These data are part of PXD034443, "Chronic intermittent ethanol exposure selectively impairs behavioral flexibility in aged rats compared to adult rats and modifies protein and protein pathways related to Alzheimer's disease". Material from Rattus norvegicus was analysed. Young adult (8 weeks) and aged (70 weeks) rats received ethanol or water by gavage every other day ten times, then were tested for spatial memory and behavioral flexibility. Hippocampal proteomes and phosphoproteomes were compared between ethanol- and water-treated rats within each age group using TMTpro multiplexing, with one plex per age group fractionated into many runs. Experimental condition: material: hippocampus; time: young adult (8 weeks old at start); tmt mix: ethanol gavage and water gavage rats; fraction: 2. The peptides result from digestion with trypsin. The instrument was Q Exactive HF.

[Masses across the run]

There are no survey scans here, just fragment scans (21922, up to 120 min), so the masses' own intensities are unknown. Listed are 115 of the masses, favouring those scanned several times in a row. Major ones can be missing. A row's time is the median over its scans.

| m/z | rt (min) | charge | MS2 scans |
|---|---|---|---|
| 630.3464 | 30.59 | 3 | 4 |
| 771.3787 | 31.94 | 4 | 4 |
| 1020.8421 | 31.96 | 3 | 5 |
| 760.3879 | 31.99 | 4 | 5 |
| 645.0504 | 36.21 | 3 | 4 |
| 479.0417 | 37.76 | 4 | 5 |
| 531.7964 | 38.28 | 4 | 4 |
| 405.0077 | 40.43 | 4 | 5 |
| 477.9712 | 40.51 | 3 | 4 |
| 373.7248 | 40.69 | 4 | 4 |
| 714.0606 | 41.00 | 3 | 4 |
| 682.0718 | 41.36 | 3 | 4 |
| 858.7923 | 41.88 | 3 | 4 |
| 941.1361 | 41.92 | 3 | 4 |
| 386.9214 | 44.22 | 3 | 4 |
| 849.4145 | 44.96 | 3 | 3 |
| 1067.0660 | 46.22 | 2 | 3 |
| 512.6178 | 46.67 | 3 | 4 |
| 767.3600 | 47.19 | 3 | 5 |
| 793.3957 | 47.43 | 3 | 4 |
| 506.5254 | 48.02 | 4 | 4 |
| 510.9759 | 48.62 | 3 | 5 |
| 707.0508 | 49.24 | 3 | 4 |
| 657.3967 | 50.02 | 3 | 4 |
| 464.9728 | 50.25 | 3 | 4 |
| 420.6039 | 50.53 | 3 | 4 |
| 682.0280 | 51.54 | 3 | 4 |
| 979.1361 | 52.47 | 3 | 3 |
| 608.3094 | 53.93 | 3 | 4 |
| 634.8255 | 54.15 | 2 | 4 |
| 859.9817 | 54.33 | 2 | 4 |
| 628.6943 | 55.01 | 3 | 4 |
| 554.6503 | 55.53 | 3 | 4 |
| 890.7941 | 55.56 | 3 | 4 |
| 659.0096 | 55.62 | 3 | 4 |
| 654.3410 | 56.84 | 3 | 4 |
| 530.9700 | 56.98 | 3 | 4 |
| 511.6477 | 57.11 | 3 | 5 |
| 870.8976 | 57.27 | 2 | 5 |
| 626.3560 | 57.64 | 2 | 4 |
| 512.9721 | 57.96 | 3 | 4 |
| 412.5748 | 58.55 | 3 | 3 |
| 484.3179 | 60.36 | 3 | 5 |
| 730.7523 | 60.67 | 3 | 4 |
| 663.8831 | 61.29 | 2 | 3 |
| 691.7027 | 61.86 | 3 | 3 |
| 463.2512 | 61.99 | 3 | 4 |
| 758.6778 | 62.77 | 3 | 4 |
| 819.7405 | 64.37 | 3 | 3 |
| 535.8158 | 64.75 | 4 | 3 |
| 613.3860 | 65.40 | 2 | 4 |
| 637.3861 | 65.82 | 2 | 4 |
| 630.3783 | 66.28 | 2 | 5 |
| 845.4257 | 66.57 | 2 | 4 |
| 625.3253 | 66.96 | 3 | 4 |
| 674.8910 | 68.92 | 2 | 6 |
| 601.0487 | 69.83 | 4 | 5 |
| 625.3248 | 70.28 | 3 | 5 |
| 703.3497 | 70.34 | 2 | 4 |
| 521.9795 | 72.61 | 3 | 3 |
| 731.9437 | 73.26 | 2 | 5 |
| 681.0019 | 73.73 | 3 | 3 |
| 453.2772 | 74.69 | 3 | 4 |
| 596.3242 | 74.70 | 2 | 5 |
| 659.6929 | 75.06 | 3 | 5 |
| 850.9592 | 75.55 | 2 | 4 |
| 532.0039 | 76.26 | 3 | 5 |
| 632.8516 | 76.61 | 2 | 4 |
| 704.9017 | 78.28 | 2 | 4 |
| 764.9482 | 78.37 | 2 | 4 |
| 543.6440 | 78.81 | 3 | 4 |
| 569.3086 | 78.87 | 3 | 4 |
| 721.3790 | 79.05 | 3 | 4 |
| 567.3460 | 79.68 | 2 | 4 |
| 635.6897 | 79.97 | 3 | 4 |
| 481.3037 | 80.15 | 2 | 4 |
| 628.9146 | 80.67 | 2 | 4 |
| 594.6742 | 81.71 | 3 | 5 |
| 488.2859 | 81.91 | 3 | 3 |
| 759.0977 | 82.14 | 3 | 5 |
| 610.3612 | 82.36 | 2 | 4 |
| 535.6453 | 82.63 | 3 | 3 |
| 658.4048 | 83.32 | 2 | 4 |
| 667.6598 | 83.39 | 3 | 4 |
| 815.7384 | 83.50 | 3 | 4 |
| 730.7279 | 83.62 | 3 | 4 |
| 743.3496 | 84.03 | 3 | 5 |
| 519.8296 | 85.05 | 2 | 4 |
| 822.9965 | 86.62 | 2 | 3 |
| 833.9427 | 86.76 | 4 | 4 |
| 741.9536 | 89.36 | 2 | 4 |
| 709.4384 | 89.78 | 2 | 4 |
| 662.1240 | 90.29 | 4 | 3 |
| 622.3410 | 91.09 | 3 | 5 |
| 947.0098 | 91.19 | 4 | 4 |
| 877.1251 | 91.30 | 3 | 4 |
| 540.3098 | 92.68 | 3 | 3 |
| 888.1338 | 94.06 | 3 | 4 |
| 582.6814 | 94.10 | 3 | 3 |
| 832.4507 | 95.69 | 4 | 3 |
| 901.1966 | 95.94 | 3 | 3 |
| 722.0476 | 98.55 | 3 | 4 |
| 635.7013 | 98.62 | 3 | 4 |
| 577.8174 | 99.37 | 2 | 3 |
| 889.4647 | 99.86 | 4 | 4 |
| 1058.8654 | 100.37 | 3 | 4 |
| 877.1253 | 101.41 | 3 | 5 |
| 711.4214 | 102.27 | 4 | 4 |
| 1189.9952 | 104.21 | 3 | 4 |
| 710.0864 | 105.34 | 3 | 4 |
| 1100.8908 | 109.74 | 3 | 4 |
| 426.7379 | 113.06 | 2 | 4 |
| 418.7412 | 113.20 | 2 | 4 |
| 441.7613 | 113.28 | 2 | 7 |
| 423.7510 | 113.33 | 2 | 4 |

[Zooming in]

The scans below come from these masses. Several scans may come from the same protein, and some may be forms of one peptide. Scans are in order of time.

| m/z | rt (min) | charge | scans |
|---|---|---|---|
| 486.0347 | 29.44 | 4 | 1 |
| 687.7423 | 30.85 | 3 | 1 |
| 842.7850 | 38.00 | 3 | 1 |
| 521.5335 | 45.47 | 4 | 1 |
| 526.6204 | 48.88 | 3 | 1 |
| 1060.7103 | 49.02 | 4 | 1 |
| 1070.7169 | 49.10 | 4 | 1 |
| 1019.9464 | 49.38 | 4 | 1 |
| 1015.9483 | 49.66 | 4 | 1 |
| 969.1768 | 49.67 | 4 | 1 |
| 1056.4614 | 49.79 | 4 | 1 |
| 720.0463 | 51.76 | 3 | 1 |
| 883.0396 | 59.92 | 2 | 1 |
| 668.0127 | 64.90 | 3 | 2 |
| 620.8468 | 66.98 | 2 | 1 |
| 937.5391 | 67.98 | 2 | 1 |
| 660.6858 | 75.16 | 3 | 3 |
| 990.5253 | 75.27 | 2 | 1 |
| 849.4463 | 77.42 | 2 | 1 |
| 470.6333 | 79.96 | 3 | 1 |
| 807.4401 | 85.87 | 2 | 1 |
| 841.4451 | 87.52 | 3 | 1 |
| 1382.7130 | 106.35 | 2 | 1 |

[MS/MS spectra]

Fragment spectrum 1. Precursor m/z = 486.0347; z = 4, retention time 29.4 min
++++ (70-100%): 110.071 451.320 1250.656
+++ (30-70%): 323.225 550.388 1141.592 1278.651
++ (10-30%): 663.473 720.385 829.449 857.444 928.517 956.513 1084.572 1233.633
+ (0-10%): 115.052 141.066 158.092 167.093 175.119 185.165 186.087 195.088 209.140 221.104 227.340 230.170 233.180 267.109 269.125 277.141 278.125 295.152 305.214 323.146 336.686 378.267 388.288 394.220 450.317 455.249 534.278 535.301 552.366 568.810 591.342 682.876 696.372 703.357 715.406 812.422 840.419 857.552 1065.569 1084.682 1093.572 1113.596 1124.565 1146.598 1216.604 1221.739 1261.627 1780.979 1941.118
Identified fragments:
* 451.32 = y1
* 550.39 = y2
* 663.47 = y3
* 857.55 = y5
* 1084.68 = y7
* 1221.74 = y8
* 591.34 = b3
* 720.39 = b4
* 857.44 = b5
* 956.51 = b6
* 1084.57 = b7
* 1141.59 = b8
* 1278.65 = b9
* 696.37 = b10^2+
* 703.36 = b4-NH3
* 840.42 = b5-NH3
* 534.28 = b7-NH3^2+
* 1124.57 = b8-NH3
* 1261.63 = b9-NH3
* 829.45 = a5
* 928.52 = a6
* 1113.60 = a8
* 1250.66 = a9
* 1941.12 = p
* 158.09 = internal QG-CO
* 167.09 = internal GH-CO
* 186.09 = internal QG
* 195.09 = internal GH
* 267.11 = internal EH
* 323.15 = internal QGH
* 110.07 = Imm-H
* 305.21 = whole tag
Peptide call: (tmtpro)-NATEHVQGHLVK(tmtpro)
Conf.: 0.99

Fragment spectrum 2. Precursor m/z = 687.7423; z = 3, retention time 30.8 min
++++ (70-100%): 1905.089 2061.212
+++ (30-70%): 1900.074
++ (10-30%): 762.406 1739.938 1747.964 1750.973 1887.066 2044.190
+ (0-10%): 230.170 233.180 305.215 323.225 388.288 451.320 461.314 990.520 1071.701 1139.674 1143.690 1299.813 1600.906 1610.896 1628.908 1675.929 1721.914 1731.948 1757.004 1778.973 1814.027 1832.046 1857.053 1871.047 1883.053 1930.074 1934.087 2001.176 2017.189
Identified fragments:
* 451.32 = y1
* 1071.70 = y4
* 1299.81 = y6
* 1600.91 = y9
* 461.31 = b1
* 762.41 = b4
* 990.52 = b6
* 1610.90 = b9
* 2061.21 = p
* 305.22 = whole tag
Peptide call: (tmtpro)-RGEDVETSK(tmtpro)K(tmtpro)
Conf.: 0.90

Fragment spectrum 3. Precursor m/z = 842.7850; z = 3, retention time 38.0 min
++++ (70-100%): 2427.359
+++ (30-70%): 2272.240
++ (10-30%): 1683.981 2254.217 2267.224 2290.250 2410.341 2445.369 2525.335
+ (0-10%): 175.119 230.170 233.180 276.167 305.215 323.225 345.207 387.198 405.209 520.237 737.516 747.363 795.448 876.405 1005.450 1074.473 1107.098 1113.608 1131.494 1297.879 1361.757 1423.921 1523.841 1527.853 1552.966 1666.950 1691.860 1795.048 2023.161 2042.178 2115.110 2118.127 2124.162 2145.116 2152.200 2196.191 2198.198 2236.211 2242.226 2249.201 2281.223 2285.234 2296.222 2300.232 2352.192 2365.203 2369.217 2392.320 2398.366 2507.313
Identified fragments:
* 175.12 = y1
* 276.17 = y2
* 405.21 = y3
* 520.24 = y4
* 747.36 = y6
* 876.41 = y7
* 1005.45 = y8
* 737.52 = b1
* 1297.88 = b3
* 387.20 = y3-H2O
* 1074.47 = y9-H3PO4
* 1131.49 = y10-H3PO4
* 1691.86 = y12-H3PO4
* 1423.92 = b5-H3PO4
* 1552.97 = b6-H3PO4
* 305.22 = whole tag
Peptide call: (tmtpro)-K(tmtpro)QK(tmtpro)GS(ph)EENLDETR
Conf.: 0.90

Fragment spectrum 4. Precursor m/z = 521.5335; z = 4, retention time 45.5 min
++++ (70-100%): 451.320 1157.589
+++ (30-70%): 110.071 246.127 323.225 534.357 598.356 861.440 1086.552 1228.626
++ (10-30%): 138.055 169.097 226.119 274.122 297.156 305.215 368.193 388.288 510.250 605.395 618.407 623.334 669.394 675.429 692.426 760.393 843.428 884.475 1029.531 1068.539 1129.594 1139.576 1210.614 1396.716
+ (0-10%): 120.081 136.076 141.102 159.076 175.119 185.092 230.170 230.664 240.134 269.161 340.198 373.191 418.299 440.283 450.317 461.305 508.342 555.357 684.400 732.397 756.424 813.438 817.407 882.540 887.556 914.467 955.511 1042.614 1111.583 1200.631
Identified fragments:
* 451.32 = y1
* 598.36 = y2
* 669.39 = y3
* 756.42 = y4
* 274.12 = b2
* 373.19 = b3
* 510.25 = b4
* 623.33 = b5
* 760.39 = b6
* 861.44 = b7
* 1029.53 = b9
* 1086.55 = b10
* 1157.59 = b11
* 1228.63 = b12
* 534.36 = y2-CH4SO
* 605.40 = y3-CH4SO
* 692.43 = y4-CH4SO
* 843.43 = b7-H2O
* 1068.54 = b10-H2O
* 1139.58 = b11-H2O
* 1210.61 = b12-H2O
* 1396.72 = b14-H2O
* 246.13 = a2
* 732.40 = a6
* 1129.59 = a11
* 1200.63 = a12
* 141.10 = internal PA-CO
* 159.08 = internal SA
* 169.10 = internal PA
* 226.12 = internal PAG
* 297.16 = internal PAGA
* 368.19 = internal PAGAA
* 110.07 = Imm-H
* 305.22 = whole tag
Peptide call: C(cam)IVHIHTPAGAAVSAM(ox)K(tmtpro)
Conf.: 0.99

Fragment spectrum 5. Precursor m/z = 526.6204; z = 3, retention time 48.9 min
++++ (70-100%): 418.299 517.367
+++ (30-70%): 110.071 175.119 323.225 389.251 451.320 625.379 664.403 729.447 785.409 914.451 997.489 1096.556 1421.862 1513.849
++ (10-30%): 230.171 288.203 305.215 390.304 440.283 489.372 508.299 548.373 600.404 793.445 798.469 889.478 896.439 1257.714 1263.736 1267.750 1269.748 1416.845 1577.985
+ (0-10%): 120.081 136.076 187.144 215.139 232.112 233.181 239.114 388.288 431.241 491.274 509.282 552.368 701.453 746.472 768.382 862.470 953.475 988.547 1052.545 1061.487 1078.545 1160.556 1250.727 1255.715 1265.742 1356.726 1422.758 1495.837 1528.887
Identified fragments:
* 175.12 = y1
* 288.20 = y2
* 389.25 = y3
* 625.38 = y5
* 785.41 = y6
* 914.45 = y7
* 1061.49 = y8
* 1160.56 = y9
* 418.30 = b1
* 517.37 = b2
* 664.40 = b3
* 793.45 = b4
* 953.48 = b5
* 1052.55 = b6
* 508.30 = y4-H2O
* 509.28 = y4-NH3
* 768.38 = y6-NH3
* 896.44 = y7-H2O
* 997.49 = y8-CH4SO
* 1096.56 = y9-CH4SO
* 600.40 = b3-CH4SO
* 729.45 = b4-CH4SO
* 889.48 = b5-CH4SO
* 988.55 = b6-CH4SO
* 390.30 = a1
* 489.37 = a2
* 187.14 = internal TL-CO
* 215.14 = internal TL
* 239.11 = internal HT
* 110.07 = Imm-H
* 305.22 = whole tag
Peptide call: (tmtpro)-LVM(ox)EC(cam)VHTLR
Conf.: 0.99

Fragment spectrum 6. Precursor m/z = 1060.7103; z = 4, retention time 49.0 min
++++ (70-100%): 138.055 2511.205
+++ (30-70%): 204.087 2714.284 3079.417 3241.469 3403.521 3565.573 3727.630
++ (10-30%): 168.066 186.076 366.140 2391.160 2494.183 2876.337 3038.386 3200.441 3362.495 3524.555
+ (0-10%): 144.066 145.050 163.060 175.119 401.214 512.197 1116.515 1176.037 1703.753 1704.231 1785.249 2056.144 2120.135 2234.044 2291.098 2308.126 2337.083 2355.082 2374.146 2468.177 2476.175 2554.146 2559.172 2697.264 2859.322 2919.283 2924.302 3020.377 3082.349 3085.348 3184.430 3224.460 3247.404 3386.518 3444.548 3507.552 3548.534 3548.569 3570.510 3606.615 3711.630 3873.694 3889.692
Identified fragments: none
Peptide call: none found

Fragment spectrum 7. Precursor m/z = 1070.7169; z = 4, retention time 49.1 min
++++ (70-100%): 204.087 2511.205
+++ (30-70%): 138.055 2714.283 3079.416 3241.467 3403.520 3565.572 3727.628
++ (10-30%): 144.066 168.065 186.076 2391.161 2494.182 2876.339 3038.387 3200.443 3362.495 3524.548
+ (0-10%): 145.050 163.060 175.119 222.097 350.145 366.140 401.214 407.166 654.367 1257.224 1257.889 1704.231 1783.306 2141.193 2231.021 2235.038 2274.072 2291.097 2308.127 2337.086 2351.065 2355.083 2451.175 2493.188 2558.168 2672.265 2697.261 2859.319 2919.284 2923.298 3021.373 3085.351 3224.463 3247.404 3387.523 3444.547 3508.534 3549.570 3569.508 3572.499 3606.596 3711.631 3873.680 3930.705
Identified fragments: none
Peptide call: no reliable match

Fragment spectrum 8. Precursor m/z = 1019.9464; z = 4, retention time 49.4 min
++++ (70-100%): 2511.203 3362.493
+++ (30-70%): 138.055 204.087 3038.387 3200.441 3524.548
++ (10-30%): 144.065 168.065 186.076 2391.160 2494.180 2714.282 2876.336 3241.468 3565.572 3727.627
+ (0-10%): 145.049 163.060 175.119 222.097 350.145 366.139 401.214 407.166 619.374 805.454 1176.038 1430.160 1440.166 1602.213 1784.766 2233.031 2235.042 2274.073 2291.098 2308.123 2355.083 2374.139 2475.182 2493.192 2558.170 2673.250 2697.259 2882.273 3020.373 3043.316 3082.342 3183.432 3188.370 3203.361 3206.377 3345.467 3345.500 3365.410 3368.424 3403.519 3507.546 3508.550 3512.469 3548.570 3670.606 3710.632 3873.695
Identified fragments:
* 175.12 = y1
* 401.21 = y3
* 619.37 = b4
* 805.45 = b5
* 138.06 = HexNAc fragment
* 144.07 = HexNAc fragment
* 168.07 = HexNAc-2H2O
* 186.08 = HexNAc-H2O
* 204.09 = HexNAc
* 366.14 = HexHexNAc
* 2308.12 = Y0
* 2511.20 = Y1
* 2714.28 = Y2
* 2876.34 = Y3
* 3038.39 = Y4
* 3200.44 = Y5
Peptide call: (tmtpro)-GGSLWLNC(cam)STNC(cam)PRPER, glycosylated (about 1769 Da of glycan, composition uncertain)
Conf.: 0.90

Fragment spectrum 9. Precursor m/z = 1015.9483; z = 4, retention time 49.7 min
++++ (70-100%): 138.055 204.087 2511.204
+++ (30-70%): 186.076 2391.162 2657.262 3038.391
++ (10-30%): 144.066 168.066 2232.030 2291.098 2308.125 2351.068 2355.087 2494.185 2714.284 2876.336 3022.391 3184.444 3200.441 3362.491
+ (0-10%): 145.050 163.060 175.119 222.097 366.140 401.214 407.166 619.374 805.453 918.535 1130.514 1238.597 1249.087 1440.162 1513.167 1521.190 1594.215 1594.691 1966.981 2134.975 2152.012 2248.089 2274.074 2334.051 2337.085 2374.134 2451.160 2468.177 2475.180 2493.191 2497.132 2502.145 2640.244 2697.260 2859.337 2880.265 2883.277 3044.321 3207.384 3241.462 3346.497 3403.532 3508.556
Identified fragments:
* 175.12 = y1
* 401.21 = y3
* 619.37 = b4
* 805.45 = b5
* 918.54 = b6
* 138.06 = HexNAc fragment
* 144.07 = HexNAc fragment
* 168.07 = HexNAc-2H2O
* 186.08 = HexNAc-H2O
* 204.09 = HexNAc
* 366.14 = HexHexNAc
* 2308.13 = Y0
* 2511.20 = Y1
* 2657.26 = Y1+Fuc
* 2714.28 = Y2
* 2876.34 = Y3
* 3038.39 = Y4
* 3200.44 = Y5
Peptide call: (tmtpro)-GGSLWLNC(cam)STNC(cam)PRPER with an N-glycan of about 1753 Da, composition not settled
Conf.: 0.90

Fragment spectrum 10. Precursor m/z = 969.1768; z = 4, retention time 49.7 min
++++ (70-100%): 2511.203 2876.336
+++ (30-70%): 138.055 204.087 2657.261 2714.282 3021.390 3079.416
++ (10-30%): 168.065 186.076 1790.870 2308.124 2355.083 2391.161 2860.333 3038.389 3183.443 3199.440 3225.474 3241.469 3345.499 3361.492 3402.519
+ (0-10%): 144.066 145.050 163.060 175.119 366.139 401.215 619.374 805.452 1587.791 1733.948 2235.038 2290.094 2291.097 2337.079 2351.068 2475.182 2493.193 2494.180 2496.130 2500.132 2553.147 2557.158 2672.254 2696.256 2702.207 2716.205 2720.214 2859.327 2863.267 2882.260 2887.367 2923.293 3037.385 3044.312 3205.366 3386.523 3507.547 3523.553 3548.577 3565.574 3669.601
Identified fragments:
* 175.12 = y1
* 401.22 = y3
* 619.37 = b4
* 805.45 = b5
* 138.06 = HexNAc fragment
* 144.07 = HexNAc fragment
* 168.07 = HexNAc-2H2O
* 186.08 = HexNAc-H2O
* 204.09 = HexNAc
* 366.14 = HexHexNAc
* 2308.12 = Y0
* 2511.20 = Y1
* 2657.26 = Y1+Fuc
* 2714.28 = Y2
* 2860.33 = Y2+Fuc
* 2876.34 = Y3
* 3038.39 = Y4
Peptide call: (tmtpro)-GGSLWLN(HexNAc3Hex5Fuc1)C(cam)STNC(cam)PRPER
Conf.: 0.90

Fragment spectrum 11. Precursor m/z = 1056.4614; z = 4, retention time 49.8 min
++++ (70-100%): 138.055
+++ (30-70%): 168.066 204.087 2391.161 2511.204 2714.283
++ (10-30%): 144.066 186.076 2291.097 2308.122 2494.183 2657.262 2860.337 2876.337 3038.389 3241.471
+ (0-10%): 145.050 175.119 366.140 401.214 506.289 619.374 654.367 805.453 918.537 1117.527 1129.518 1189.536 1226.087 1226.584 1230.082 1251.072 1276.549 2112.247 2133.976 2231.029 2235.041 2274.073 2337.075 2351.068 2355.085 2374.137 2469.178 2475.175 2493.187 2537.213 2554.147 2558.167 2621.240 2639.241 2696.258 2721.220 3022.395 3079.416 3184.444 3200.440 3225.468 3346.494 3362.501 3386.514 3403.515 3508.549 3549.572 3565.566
Identified fragments:
* 175.12 = y1
* 401.21 = y3
* 654.37 = y5
* 1276.55 = y10
* 506.29 = b3
* 619.37 = b4
* 805.45 = b5
* 918.54 = b6
* 138.06 = HexNAc fragment
* 144.07 = HexNAc fragment
* 168.07 = HexNAc-2H2O
* 186.08 = HexNAc-H2O
* 204.09 = HexNAc
* 366.14 = HexHexNAc
* 2308.12 = Y0
* 2511.20 = Y1
* 2657.26 = Y1+Fuc
* 2714.28 = Y2
* 2860.34 = Y2+Fuc
* 2876.34 = Y3
* 3038.39 = Y4
* 3200.44 = Y5
Peptide call: (tmtpro)-GGSLWLNC(cam)STNC(cam)PRPER, glycosylated (about 1915 Da of glycan, composition uncertain)
Conf.: 0.90

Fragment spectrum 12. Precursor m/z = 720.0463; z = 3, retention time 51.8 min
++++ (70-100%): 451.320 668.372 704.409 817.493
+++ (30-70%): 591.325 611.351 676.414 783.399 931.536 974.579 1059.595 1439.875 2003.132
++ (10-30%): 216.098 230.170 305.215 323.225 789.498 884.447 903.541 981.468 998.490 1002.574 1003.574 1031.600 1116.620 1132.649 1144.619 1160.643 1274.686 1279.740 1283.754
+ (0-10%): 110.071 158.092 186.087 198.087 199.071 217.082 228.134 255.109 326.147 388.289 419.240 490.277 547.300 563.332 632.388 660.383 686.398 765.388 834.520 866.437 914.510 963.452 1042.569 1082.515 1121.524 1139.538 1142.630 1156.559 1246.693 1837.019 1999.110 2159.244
Identified fragments:
* 451.32 = y1
* 611.35 = y2
* 668.37 = y3
* 783.40 = y4
* 884.45 = y5
* 998.49 = y6
* 1156.56 = y8
* 419.24 = b3
* 490.28 = b4
* 591.33 = b5
* 704.41 = b6
* 817.49 = b7
* 931.54 = b8
* 1002.57 = b9
* 1059.60 = b10
* 1160.64 = b11
* 1274.69 = b12
* 765.39 = y4-H2O
* 866.44 = y5-H2O
* 981.47 = y6-NH3
* 1082.52 = y7-NH3
* 1139.54 = y8-NH3
* 686.40 = b6-H2O
* 914.51 = b8-NH3
* 1042.57 = b10-NH3
* 1142.63 = b11-H2O
* 563.33 = a5
* 676.41 = a6
* 789.50 = a7
* 903.54 = a8
* 974.58 = a9
* 1031.60 = a10
* 1132.65 = a11
* 1246.69 = a12
* 158.09 = internal NA-CO
* 186.09 = internal NA
* 198.09 = internal TN-H2O
* 199.07 = internal TD-H2O
* 216.10 = internal TN
* 217.08 = internal TD
* 228.13 = internal LN
* 305.22 = whole tag
* 1003.57 = b9 iso1
Peptide call: RVYATILNAGTNTDGC(cam)K(tmtpro)
Conf.: 0.99

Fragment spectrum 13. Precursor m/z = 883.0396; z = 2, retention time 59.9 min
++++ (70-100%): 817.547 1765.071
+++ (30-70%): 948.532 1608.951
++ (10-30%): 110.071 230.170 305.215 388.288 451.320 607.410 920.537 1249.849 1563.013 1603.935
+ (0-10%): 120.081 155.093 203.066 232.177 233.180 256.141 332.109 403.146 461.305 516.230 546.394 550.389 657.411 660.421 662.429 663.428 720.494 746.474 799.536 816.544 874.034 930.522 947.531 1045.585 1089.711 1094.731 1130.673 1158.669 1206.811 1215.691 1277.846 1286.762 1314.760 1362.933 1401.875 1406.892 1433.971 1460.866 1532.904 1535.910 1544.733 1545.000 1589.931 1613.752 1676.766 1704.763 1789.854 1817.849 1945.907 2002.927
Identified fragments:
* 451.32 = y1
* 550.39 = y2
* 607.41 = y3
* 720.49 = y4
* 817.55 = y5
* 1249.85 = y6
* 1362.93 = y7
* 1433.97 = y8
* 1563.01 = y9
* 203.07 = b2
* 332.11 = b3
* 403.15 = b4
* 516.23 = b5
* 948.53 = b6
* 1045.59 = b7
* 1158.67 = b8
* 1215.69 = b9
* 1314.76 = b10
* 1545.00 = y9-H2O
* 930.52 = b6-H2O
* 920.54 = a6
* 1130.67 = a8
* 1286.76 = a10
* 874.03 = p-H2O^2+
* 1765.07 = p
* 546.39 = internal LK(tmtpro)
* 746.47 = internal EALK(tmtpro)
* 305.22 = whole tag
Peptide call: SDEALK(tmtpro)PLGVK(tmtpro)
Conf.: 0.99

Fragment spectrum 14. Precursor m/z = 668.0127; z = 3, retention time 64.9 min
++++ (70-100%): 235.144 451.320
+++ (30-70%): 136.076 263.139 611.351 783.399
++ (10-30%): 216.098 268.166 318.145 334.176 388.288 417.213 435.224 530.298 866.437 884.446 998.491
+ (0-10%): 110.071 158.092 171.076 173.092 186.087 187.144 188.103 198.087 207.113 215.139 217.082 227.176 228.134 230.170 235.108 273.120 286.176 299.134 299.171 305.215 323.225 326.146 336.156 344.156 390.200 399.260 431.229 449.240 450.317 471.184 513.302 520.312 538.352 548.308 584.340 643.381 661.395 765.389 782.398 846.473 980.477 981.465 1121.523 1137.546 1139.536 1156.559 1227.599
Relative to scan 12, this peptide measures about 156.10 Da lighter. Shared peaks include scan 12's y1, y2, y4, y5, y6 and y8. Shifted by that mass: that scan's b3 to 263.14 (b2 here), b4 to 334.18 (b3 here), b5 to 435.22 (b4 here), b6 to 548.31 (b5 here), b7 to 661.40 (b6 here).
Identified fragments:
* 451.32 = y1
* 611.35 = y2
* 783.40 = y4
* 884.45 = y5
* 998.49 = y6
* 1156.56 = y8
* 1227.60 = y9
* 263.14 = b2
* 334.18 = b3
* 435.22 = b4
* 548.31 = b5
* 661.40 = b6
* 846.47 = b8
* 765.39 = y4-H2O
* 866.44 = y5-H2O
* 980.48 = y6-H2O
* 981.47 = y6-NH3
* 1139.54 = y8-NH3
* 417.21 = b4-H2O
* 530.30 = b5-H2O
* 643.38 = b6-H2O
* 235.14 = a2
* 520.31 = a5
* 158.09 = internal NA-CO
* 173.09 = internal AT
* 186.09 = internal NA
* 187.14 = internal TI-CO
* 188.10 = internal TN-CO
* 198.09 = internal TN-H2O
* 207.11 = internal YA-CO
* 215.14 = internal TI
* 216.10 = internal TN
* 217.08 = internal TD
* 227.18 = internal IL
* 228.13 = internal LN
* 235.11 = internal YA
* 268.17 = internal ATI-H2O
* 273.12 = internal GTN
* 286.18 = internal ATI
* 299.17 = internal LNA
* 318.15 = internal YAT-H2O
* 336.16 = internal YAT
* 344.16 = internal NAGT
* 399.26 = internal ATIL
* 449.24 = internal YATI
* 136.08 = Imm-Y
* 305.22 = whole tag
Peptide call: VYATILNAGTNTDGC(cam)K(tmtpro)
Conf.: 0.99

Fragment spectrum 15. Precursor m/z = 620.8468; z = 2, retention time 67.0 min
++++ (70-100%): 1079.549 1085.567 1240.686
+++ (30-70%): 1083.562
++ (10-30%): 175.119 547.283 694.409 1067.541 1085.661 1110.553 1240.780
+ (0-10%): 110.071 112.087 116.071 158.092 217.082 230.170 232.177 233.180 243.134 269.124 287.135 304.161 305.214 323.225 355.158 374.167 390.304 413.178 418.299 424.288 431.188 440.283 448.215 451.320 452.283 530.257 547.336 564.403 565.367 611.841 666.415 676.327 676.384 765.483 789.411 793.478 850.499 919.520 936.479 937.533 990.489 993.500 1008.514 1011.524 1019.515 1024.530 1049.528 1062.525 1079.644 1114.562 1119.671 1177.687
Identified fragments:
* 175.12 = y1
* 304.16 = y2
* 448.22 = y4
* 547.28 = y5
* 676.33 = y6
* 789.41 = y7
* 452.28 = b1
* 565.37 = b2
* 694.41 = b3
* 793.48 = b4
* 850.50 = b5
* 937.53 = b6
* 158.09 = y1-NH3
* 287.14 = y2-NH3
* 374.17 = y3-NH3
* 431.19 = y4-NH3
* 530.26 = y5-NH3
* 919.52 = b6-H2O
* 424.29 = a1
* 666.42 = a3
* 765.48 = a4
* 611.84 = p-H2O^2+
* 1240.69 = p
* 112.09 = Imm-R-NH3
* 305.21 = whole tag
Peptide call: (tmtpro)-FLEVGSER
Conf.: 0.99

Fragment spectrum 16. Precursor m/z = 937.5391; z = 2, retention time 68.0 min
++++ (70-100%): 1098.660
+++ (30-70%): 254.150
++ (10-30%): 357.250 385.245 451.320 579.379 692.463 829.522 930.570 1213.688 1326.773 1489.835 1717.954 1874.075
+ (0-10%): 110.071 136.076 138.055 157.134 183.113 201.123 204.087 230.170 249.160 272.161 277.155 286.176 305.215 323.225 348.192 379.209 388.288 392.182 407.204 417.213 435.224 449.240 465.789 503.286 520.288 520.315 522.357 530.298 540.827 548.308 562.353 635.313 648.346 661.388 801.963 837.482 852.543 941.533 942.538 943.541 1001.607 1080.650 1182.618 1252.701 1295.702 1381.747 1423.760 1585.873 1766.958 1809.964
Identified fragments:
* 451.32 = y1
* 579.38 = y2
* 692.46 = y3
* 829.52 = y4
* 930.57 = y5
* 1001.61 = y6
* 1098.66 = y7
* 1213.69 = y8
* 1326.77 = y9
* 1489.84 = y10
* 801.96 = y11^2+
* 837.48 = y12^2+
* 201.12 = b2
* 272.16 = b3
* 385.25 = b4
* 548.31 = b5
* 661.39 = b6
* 1182.62 = b11
* 1295.70 = b12
* 1423.76 = b13
* 562.35 = y2-NH3
* 1080.65 = y7-H2O
* 540.83 = y7-H2O^2+
* 183.11 = b2-H2O
* 254.15 = b3-H2O
* 530.30 = b5-H2O
* 357.25 = a4
* 520.32 = a5
* 1874.08 = p
* 249.16 = internal IY-CO
* 277.16 = internal IY
* 286.18 = internal TAI
* 348.19 = internal AIY
* 379.21 = internal HLQ
* 392.18 = internal YID
* 407.20 = internal PATH
* 449.24 = internal TAIY
* 520.29 = internal PATHL
* 648.35 = internal PATHLQ
* 110.07 = Imm-H
* 136.08 = Imm-Y
* 305.22 = whole tag
Peptide call: VTAIYIDPATHLQK(tmtpro)
Conf.: 0.99

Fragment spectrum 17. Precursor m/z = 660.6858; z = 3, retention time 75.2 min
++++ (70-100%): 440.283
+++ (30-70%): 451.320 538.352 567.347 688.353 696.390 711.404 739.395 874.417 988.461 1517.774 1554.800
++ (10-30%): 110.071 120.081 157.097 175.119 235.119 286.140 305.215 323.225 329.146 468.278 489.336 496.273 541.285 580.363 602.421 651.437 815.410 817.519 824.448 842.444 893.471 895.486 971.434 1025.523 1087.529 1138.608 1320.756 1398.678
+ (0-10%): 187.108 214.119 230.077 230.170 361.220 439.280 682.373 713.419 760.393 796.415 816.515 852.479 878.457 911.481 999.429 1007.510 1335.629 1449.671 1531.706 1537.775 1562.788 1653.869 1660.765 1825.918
Identified fragments:
* 451.32 = y1
* 580.36 = y2
* 711.40 = y3
* 842.44 = y4
* 468.28 = b1
* 567.35 = b2
* 696.39 = b3
* 824.45 = b4
* 911.48 = b5
* 1025.52 = b6
* 1138.61 = b7
* 893.47 = b5-H2O
* 1007.51 = b6-H2O
* 440.28 = a1
* 305.22 = whole tag
Peptide call: (tmtpro)-YVEQSNLMMEK(tmtpro)
Conf.: 0.99

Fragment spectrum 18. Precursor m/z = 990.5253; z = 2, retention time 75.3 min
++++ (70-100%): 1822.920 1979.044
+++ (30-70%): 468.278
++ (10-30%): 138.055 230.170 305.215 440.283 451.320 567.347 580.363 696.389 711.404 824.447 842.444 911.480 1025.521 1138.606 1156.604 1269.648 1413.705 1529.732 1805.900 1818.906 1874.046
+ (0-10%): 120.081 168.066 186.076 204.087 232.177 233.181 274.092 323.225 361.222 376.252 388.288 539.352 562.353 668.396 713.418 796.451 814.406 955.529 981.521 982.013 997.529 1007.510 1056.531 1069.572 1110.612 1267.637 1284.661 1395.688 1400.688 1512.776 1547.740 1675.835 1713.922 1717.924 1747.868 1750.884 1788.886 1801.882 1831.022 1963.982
The same neutral mass as scan 17, at another charge and at about the same time. The peaks in common include that scan's b4, b5, b6, b7, y1, y2, y3 and y4.
Identified fragments:
* 451.32 = y1
* 580.36 = y2
* 711.40 = y3
* 842.44 = y4
* 955.53 = y5
* 1069.57 = y6
* 1156.60 = y7
* 1284.66 = y8
* 1413.71 = y9
* 1512.78 = y10
* 468.28 = b1
* 567.35 = b2
* 696.39 = b3
* 824.45 = b4
* 911.48 = b5
* 1025.52 = b6
* 1138.61 = b7
* 1269.65 = b8
* 1400.69 = b9
* 1529.73 = b10
* 562.35 = y2-H2O
* 1267.64 = y8-NH3
* 1395.69 = y9-H2O
* 1007.51 = b6-H2O
* 440.28 = a1
* 539.35 = a2
* 668.40 = a3
* 796.45 = a4
* 997.53 = a6
* 1110.61 = a7
* 981.52 = p-H2O^2+
* 982.01 = p-NH3^2+
* 305.22 = whole tag
Peptide call: (tmtpro)-YVEQSNLMMEK(tmtpro)
Conf.: 0.99

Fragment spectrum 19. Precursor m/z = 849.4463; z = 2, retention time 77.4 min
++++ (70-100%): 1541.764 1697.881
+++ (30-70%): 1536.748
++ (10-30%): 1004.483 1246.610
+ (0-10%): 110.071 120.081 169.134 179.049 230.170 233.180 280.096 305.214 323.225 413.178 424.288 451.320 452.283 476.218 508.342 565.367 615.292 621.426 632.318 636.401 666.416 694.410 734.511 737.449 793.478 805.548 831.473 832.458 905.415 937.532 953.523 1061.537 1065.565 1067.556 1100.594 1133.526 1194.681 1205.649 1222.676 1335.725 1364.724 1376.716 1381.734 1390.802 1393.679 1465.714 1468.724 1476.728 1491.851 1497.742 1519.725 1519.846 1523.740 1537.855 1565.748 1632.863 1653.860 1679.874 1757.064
Compared with scan 15, the neutral mass is about 457.20 Da heavier. Shared peaks include scan 15's b1, b2, b3, b4 and b6. Moved by the same mass: scan 15's y1 to 632.32 (y5 here), y4 to 905.42 (y8 here), y5 to 1004.48 (y9 here), y6 to 1133.53 (y10 here), y7 to 1246.61 (y11 here).
Identified fragments:
* 179.05 = y1
* 280.10 = y2
* 476.22 = y4
* 632.32 = y5
* 905.42 = y8
* 1004.48 = y9
* 1133.53 = y10
* 1246.61 = y11
* 452.28 = b1
* 565.37 = b2
* 694.41 = b3
* 793.48 = b4
* 937.53 = b6
* 1222.68 = b8
* 1519.85 = b11
* 615.29 = y5-NH3
* 1205.65 = b8-NH3
* 424.29 = a1
* 666.42 = a3
* 1194.68 = a8
* 1491.85 = a11
* 1697.88 = p
* 120.08 = Imm-F
* 305.21 = whole tag
Peptide call: (tmtpro)-FLEVGSERPVTC(cam)
Conf.: 0.99

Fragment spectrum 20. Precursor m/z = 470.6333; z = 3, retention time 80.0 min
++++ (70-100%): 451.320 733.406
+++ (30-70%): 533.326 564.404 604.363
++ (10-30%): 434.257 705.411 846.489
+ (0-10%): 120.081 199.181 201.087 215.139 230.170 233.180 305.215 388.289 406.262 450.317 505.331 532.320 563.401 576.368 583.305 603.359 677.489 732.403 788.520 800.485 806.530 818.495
Identified fragments:
* 451.32 = y1
* 564.40 = y2
* 677.49 = y3
* 806.53 = y4
* 434.26 = b1
* 533.33 = b2
* 604.36 = b3
* 733.41 = b4
* 846.49 = b5
* 788.52 = y4-H2O
* 406.26 = a1
* 505.33 = a2
* 576.37 = a3
* 705.41 = a4
* 818.50 = a5
* 201.09 = internal AE
* 305.22 = whole tag
Peptide call: (tmtpro)-EVAELLK(tmtpro)
Conf.: 0.98

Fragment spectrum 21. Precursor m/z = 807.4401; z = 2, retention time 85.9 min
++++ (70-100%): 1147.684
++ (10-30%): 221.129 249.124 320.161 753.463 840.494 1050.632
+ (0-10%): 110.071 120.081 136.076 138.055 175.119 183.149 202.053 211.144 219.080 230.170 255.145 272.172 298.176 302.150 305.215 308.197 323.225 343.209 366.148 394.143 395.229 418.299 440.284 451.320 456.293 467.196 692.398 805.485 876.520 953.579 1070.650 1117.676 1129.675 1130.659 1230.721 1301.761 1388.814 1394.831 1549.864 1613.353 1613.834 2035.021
Identified fragments:
* 175.12 = y1
* 272.17 = y2
* 343.21 = y3
* 456.29 = y4
* 753.46 = y7
* 840.49 = y8
* 953.58 = y9
* 1050.63 = y10
* 1147.68 = y11
* 249.12 = b2
* 320.16 = b3
* 467.20 = b4
* 255.15 = y2-NH3
* 1129.68 = y11-H2O
* 1130.66 = y11-NH3
* 1230.72 = y12-CH4SO
* 1301.76 = y13-CH4SO
* 302.15 = b3-H2O
* 221.13 = a2
* 183.15 = internal PL-CO
* 211.14 = internal PL
* 219.08 = internal AM(ox)
* 298.18 = internal PLS
* 308.20 = internal PPL
* 366.15 = internal FAM(ox)
* 395.23 = internal PPLS
* 120.08 = Imm-F
Peptide call: TFAM(ox)PPLSPSLIAPR
Conf.: 0.99

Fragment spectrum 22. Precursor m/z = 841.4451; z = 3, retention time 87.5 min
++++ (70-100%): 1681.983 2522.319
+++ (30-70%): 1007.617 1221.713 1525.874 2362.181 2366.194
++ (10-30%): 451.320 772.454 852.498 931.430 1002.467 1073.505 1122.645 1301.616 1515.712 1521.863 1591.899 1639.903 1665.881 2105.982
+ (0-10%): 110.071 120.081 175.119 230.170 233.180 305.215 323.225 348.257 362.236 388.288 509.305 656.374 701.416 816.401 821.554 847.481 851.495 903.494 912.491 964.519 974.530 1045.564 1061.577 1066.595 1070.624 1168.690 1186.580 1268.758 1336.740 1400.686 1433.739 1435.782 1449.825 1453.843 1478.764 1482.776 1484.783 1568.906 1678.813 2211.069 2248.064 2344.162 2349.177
Identified fragments:
* 451.32 = y1
* 821.55 = y4
* 1007.62 = y6
* 1122.65 = y7
* 1221.71 = y8
* 1336.74 = y9
* 1449.83 = y10
* 1591.90 = y12
* 362.24 = b1
* 509.31 = b2
* 656.37 = b3
* 816.40 = b4
* 931.43 = b5
* 1002.47 = b6
* 1073.51 = b7
* 1186.58 = b8
* 1301.62 = b9
* 1400.69 = b10
* 1515.71 = b11
* 2522.32 = p
* 120.08 = Imm-F
* 305.22 = whole tag
Peptide call: (tmtpro)-GFFC(cam)DAALDVDGETLRK(tmtpro)
Conf.: 0.99

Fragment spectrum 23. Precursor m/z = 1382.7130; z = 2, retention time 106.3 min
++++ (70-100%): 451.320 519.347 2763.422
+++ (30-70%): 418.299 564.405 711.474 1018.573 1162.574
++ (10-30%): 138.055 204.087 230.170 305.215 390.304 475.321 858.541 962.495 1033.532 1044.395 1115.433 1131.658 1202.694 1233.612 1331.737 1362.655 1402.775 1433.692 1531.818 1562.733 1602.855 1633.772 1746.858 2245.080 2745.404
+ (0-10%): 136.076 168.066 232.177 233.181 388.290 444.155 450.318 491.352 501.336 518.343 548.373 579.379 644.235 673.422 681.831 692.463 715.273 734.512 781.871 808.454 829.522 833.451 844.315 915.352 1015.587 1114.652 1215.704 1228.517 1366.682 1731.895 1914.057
Identified fragments:
* 451.32 = y1
* 564.41 = y2
* 711.47 = y3
* 858.54 = y4
* 1018.57 = y5
* 1131.66 = y6
* 1202.69 = y7
* 1331.74 = y8
* 1402.78 = y9
* 1531.82 = y10
* 1602.86 = y11
* 1731.90 = y12
* 418.30 = b1
* 519.35 = b2
* 673.42 = b4
* 833.45 = b5
* 962.50 = b6
* 1033.53 = b7
* 1162.57 = b8
* 1233.61 = b9
* 1362.66 = b10
* 1433.69 = b11
* 1562.73 = b12
* 1633.77 = b13
* 1746.86 = b14
* 501.34 = b2-H2O
* 390.30 = a1
* 491.35 = a2
* 444.16 = internal PGC(cam)E
* 644.24 = internal PGC(cam)EAE
* 305.22 = whole tag
Peptide call: (tmtpro)-LTPGC(cam)EAEAEAEAIC(cam)FFIK(tmtpro)
Conf.: 0.99

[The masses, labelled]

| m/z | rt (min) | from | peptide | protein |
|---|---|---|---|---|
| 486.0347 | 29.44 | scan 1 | (tmtpro)-NATEHVQGHLVK(tmtpro) | Grk2 |
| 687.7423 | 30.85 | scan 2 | (tmtpro)-RGEDVETSK(tmtpro)K(tmtpro) | Edf1 |
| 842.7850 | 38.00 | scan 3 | (tmtpro)-K(tmtpro)QK(tmtpro)GS(ph)EENLDETR | Add1 |
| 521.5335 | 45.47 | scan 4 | C(cam)IVHIHTPAGAAVSAM(ox)K(tmtpro) | Add1 |
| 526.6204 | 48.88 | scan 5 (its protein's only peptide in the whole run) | (tmtpro)-LVM(ox)EC(cam)VHTLR | Ddo (rests on one peptide) |
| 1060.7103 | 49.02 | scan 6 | unknown | - |
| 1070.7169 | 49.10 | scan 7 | unknown | - |
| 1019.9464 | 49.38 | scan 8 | (tmtpro)-GGSLWLNC(cam)STNC(cam)PRPER carrying about 1769 Da of N-glycan of unsettled composition | Icam5 |
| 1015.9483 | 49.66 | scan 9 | (tmtpro)-GGSLWLNC(cam)STNC(cam)PRPER plus an N-glycan near 1753 Da; its composition is open | Icam5 |
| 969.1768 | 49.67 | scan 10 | (tmtpro)-GGSLWLN(HexNAc3Hex5Fuc1)C(cam)STNC(cam)PRPER | Icam5 |
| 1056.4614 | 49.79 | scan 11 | (tmtpro)-GGSLWLNC(cam)STNC(cam)PRPER carrying about 1915 Da of N-glycan of unsettled composition | Icam5 |
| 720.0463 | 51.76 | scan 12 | RVYATILNAGTNTDGC(cam)K(tmtpro) | Fasn |
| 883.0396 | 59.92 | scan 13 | SDEALK(tmtpro)PLGVK(tmtpro) | Fasn |
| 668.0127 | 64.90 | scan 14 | VYATILNAGTNTDGC(cam)K(tmtpro) | Fasn |
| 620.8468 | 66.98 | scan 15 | (tmtpro)-FLEVGSER | Icam5 |
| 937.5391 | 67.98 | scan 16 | VTAIYIDPATHLQK(tmtpro) | Fasn |
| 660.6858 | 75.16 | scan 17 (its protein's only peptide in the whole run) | (tmtpro)-YVEQSNLMMEK(tmtpro) | Fkbp15 (rests on one peptide) |
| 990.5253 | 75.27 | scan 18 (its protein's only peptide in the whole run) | (tmtpro)-YVEQSNLMMEK(tmtpro) | Fkbp15 (rests on one peptide) |
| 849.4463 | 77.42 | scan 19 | (tmtpro)-FLEVGSERPVTC(cam) | Icam5 |
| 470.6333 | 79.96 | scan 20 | (tmtpro)-EVAELLK(tmtpro) | Fasn |
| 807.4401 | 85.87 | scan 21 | TFAM(ox)PPLSPSLIAPR | Icam5 |
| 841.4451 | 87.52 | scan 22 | (tmtpro)-GFFC(cam)DAALDVDGETLRK(tmtpro) | Icam5 |
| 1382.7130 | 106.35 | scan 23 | (tmtpro)-LTPGC(cam)EAEAEAEAIC(cam)FFIK(tmtpro) | Fasn |

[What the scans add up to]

- Scans 3 and 4: 2 peptides of Alpha-adducin (Add1, Q63028). These scans cover residues 236-252 and 582-594 of its 735 residues.
- Scans 8, 9, 10, 11, 15, 19, 21 and 22: 5 peptides of Intercellular adhesion molecule 5 (Icam5, D4A435). These scans cover residues 48-64, 223-249 and 380-396 of its 917 residues.
- Scans 12, 13, 14, 16, 20 and 23: 6 peptides of Fatty acid synthase (Fasn, P12785). These scans cover residues 241-257, 523-533, 1053-1066, 1803-1809 and 2349-2367 of its 2505 residues.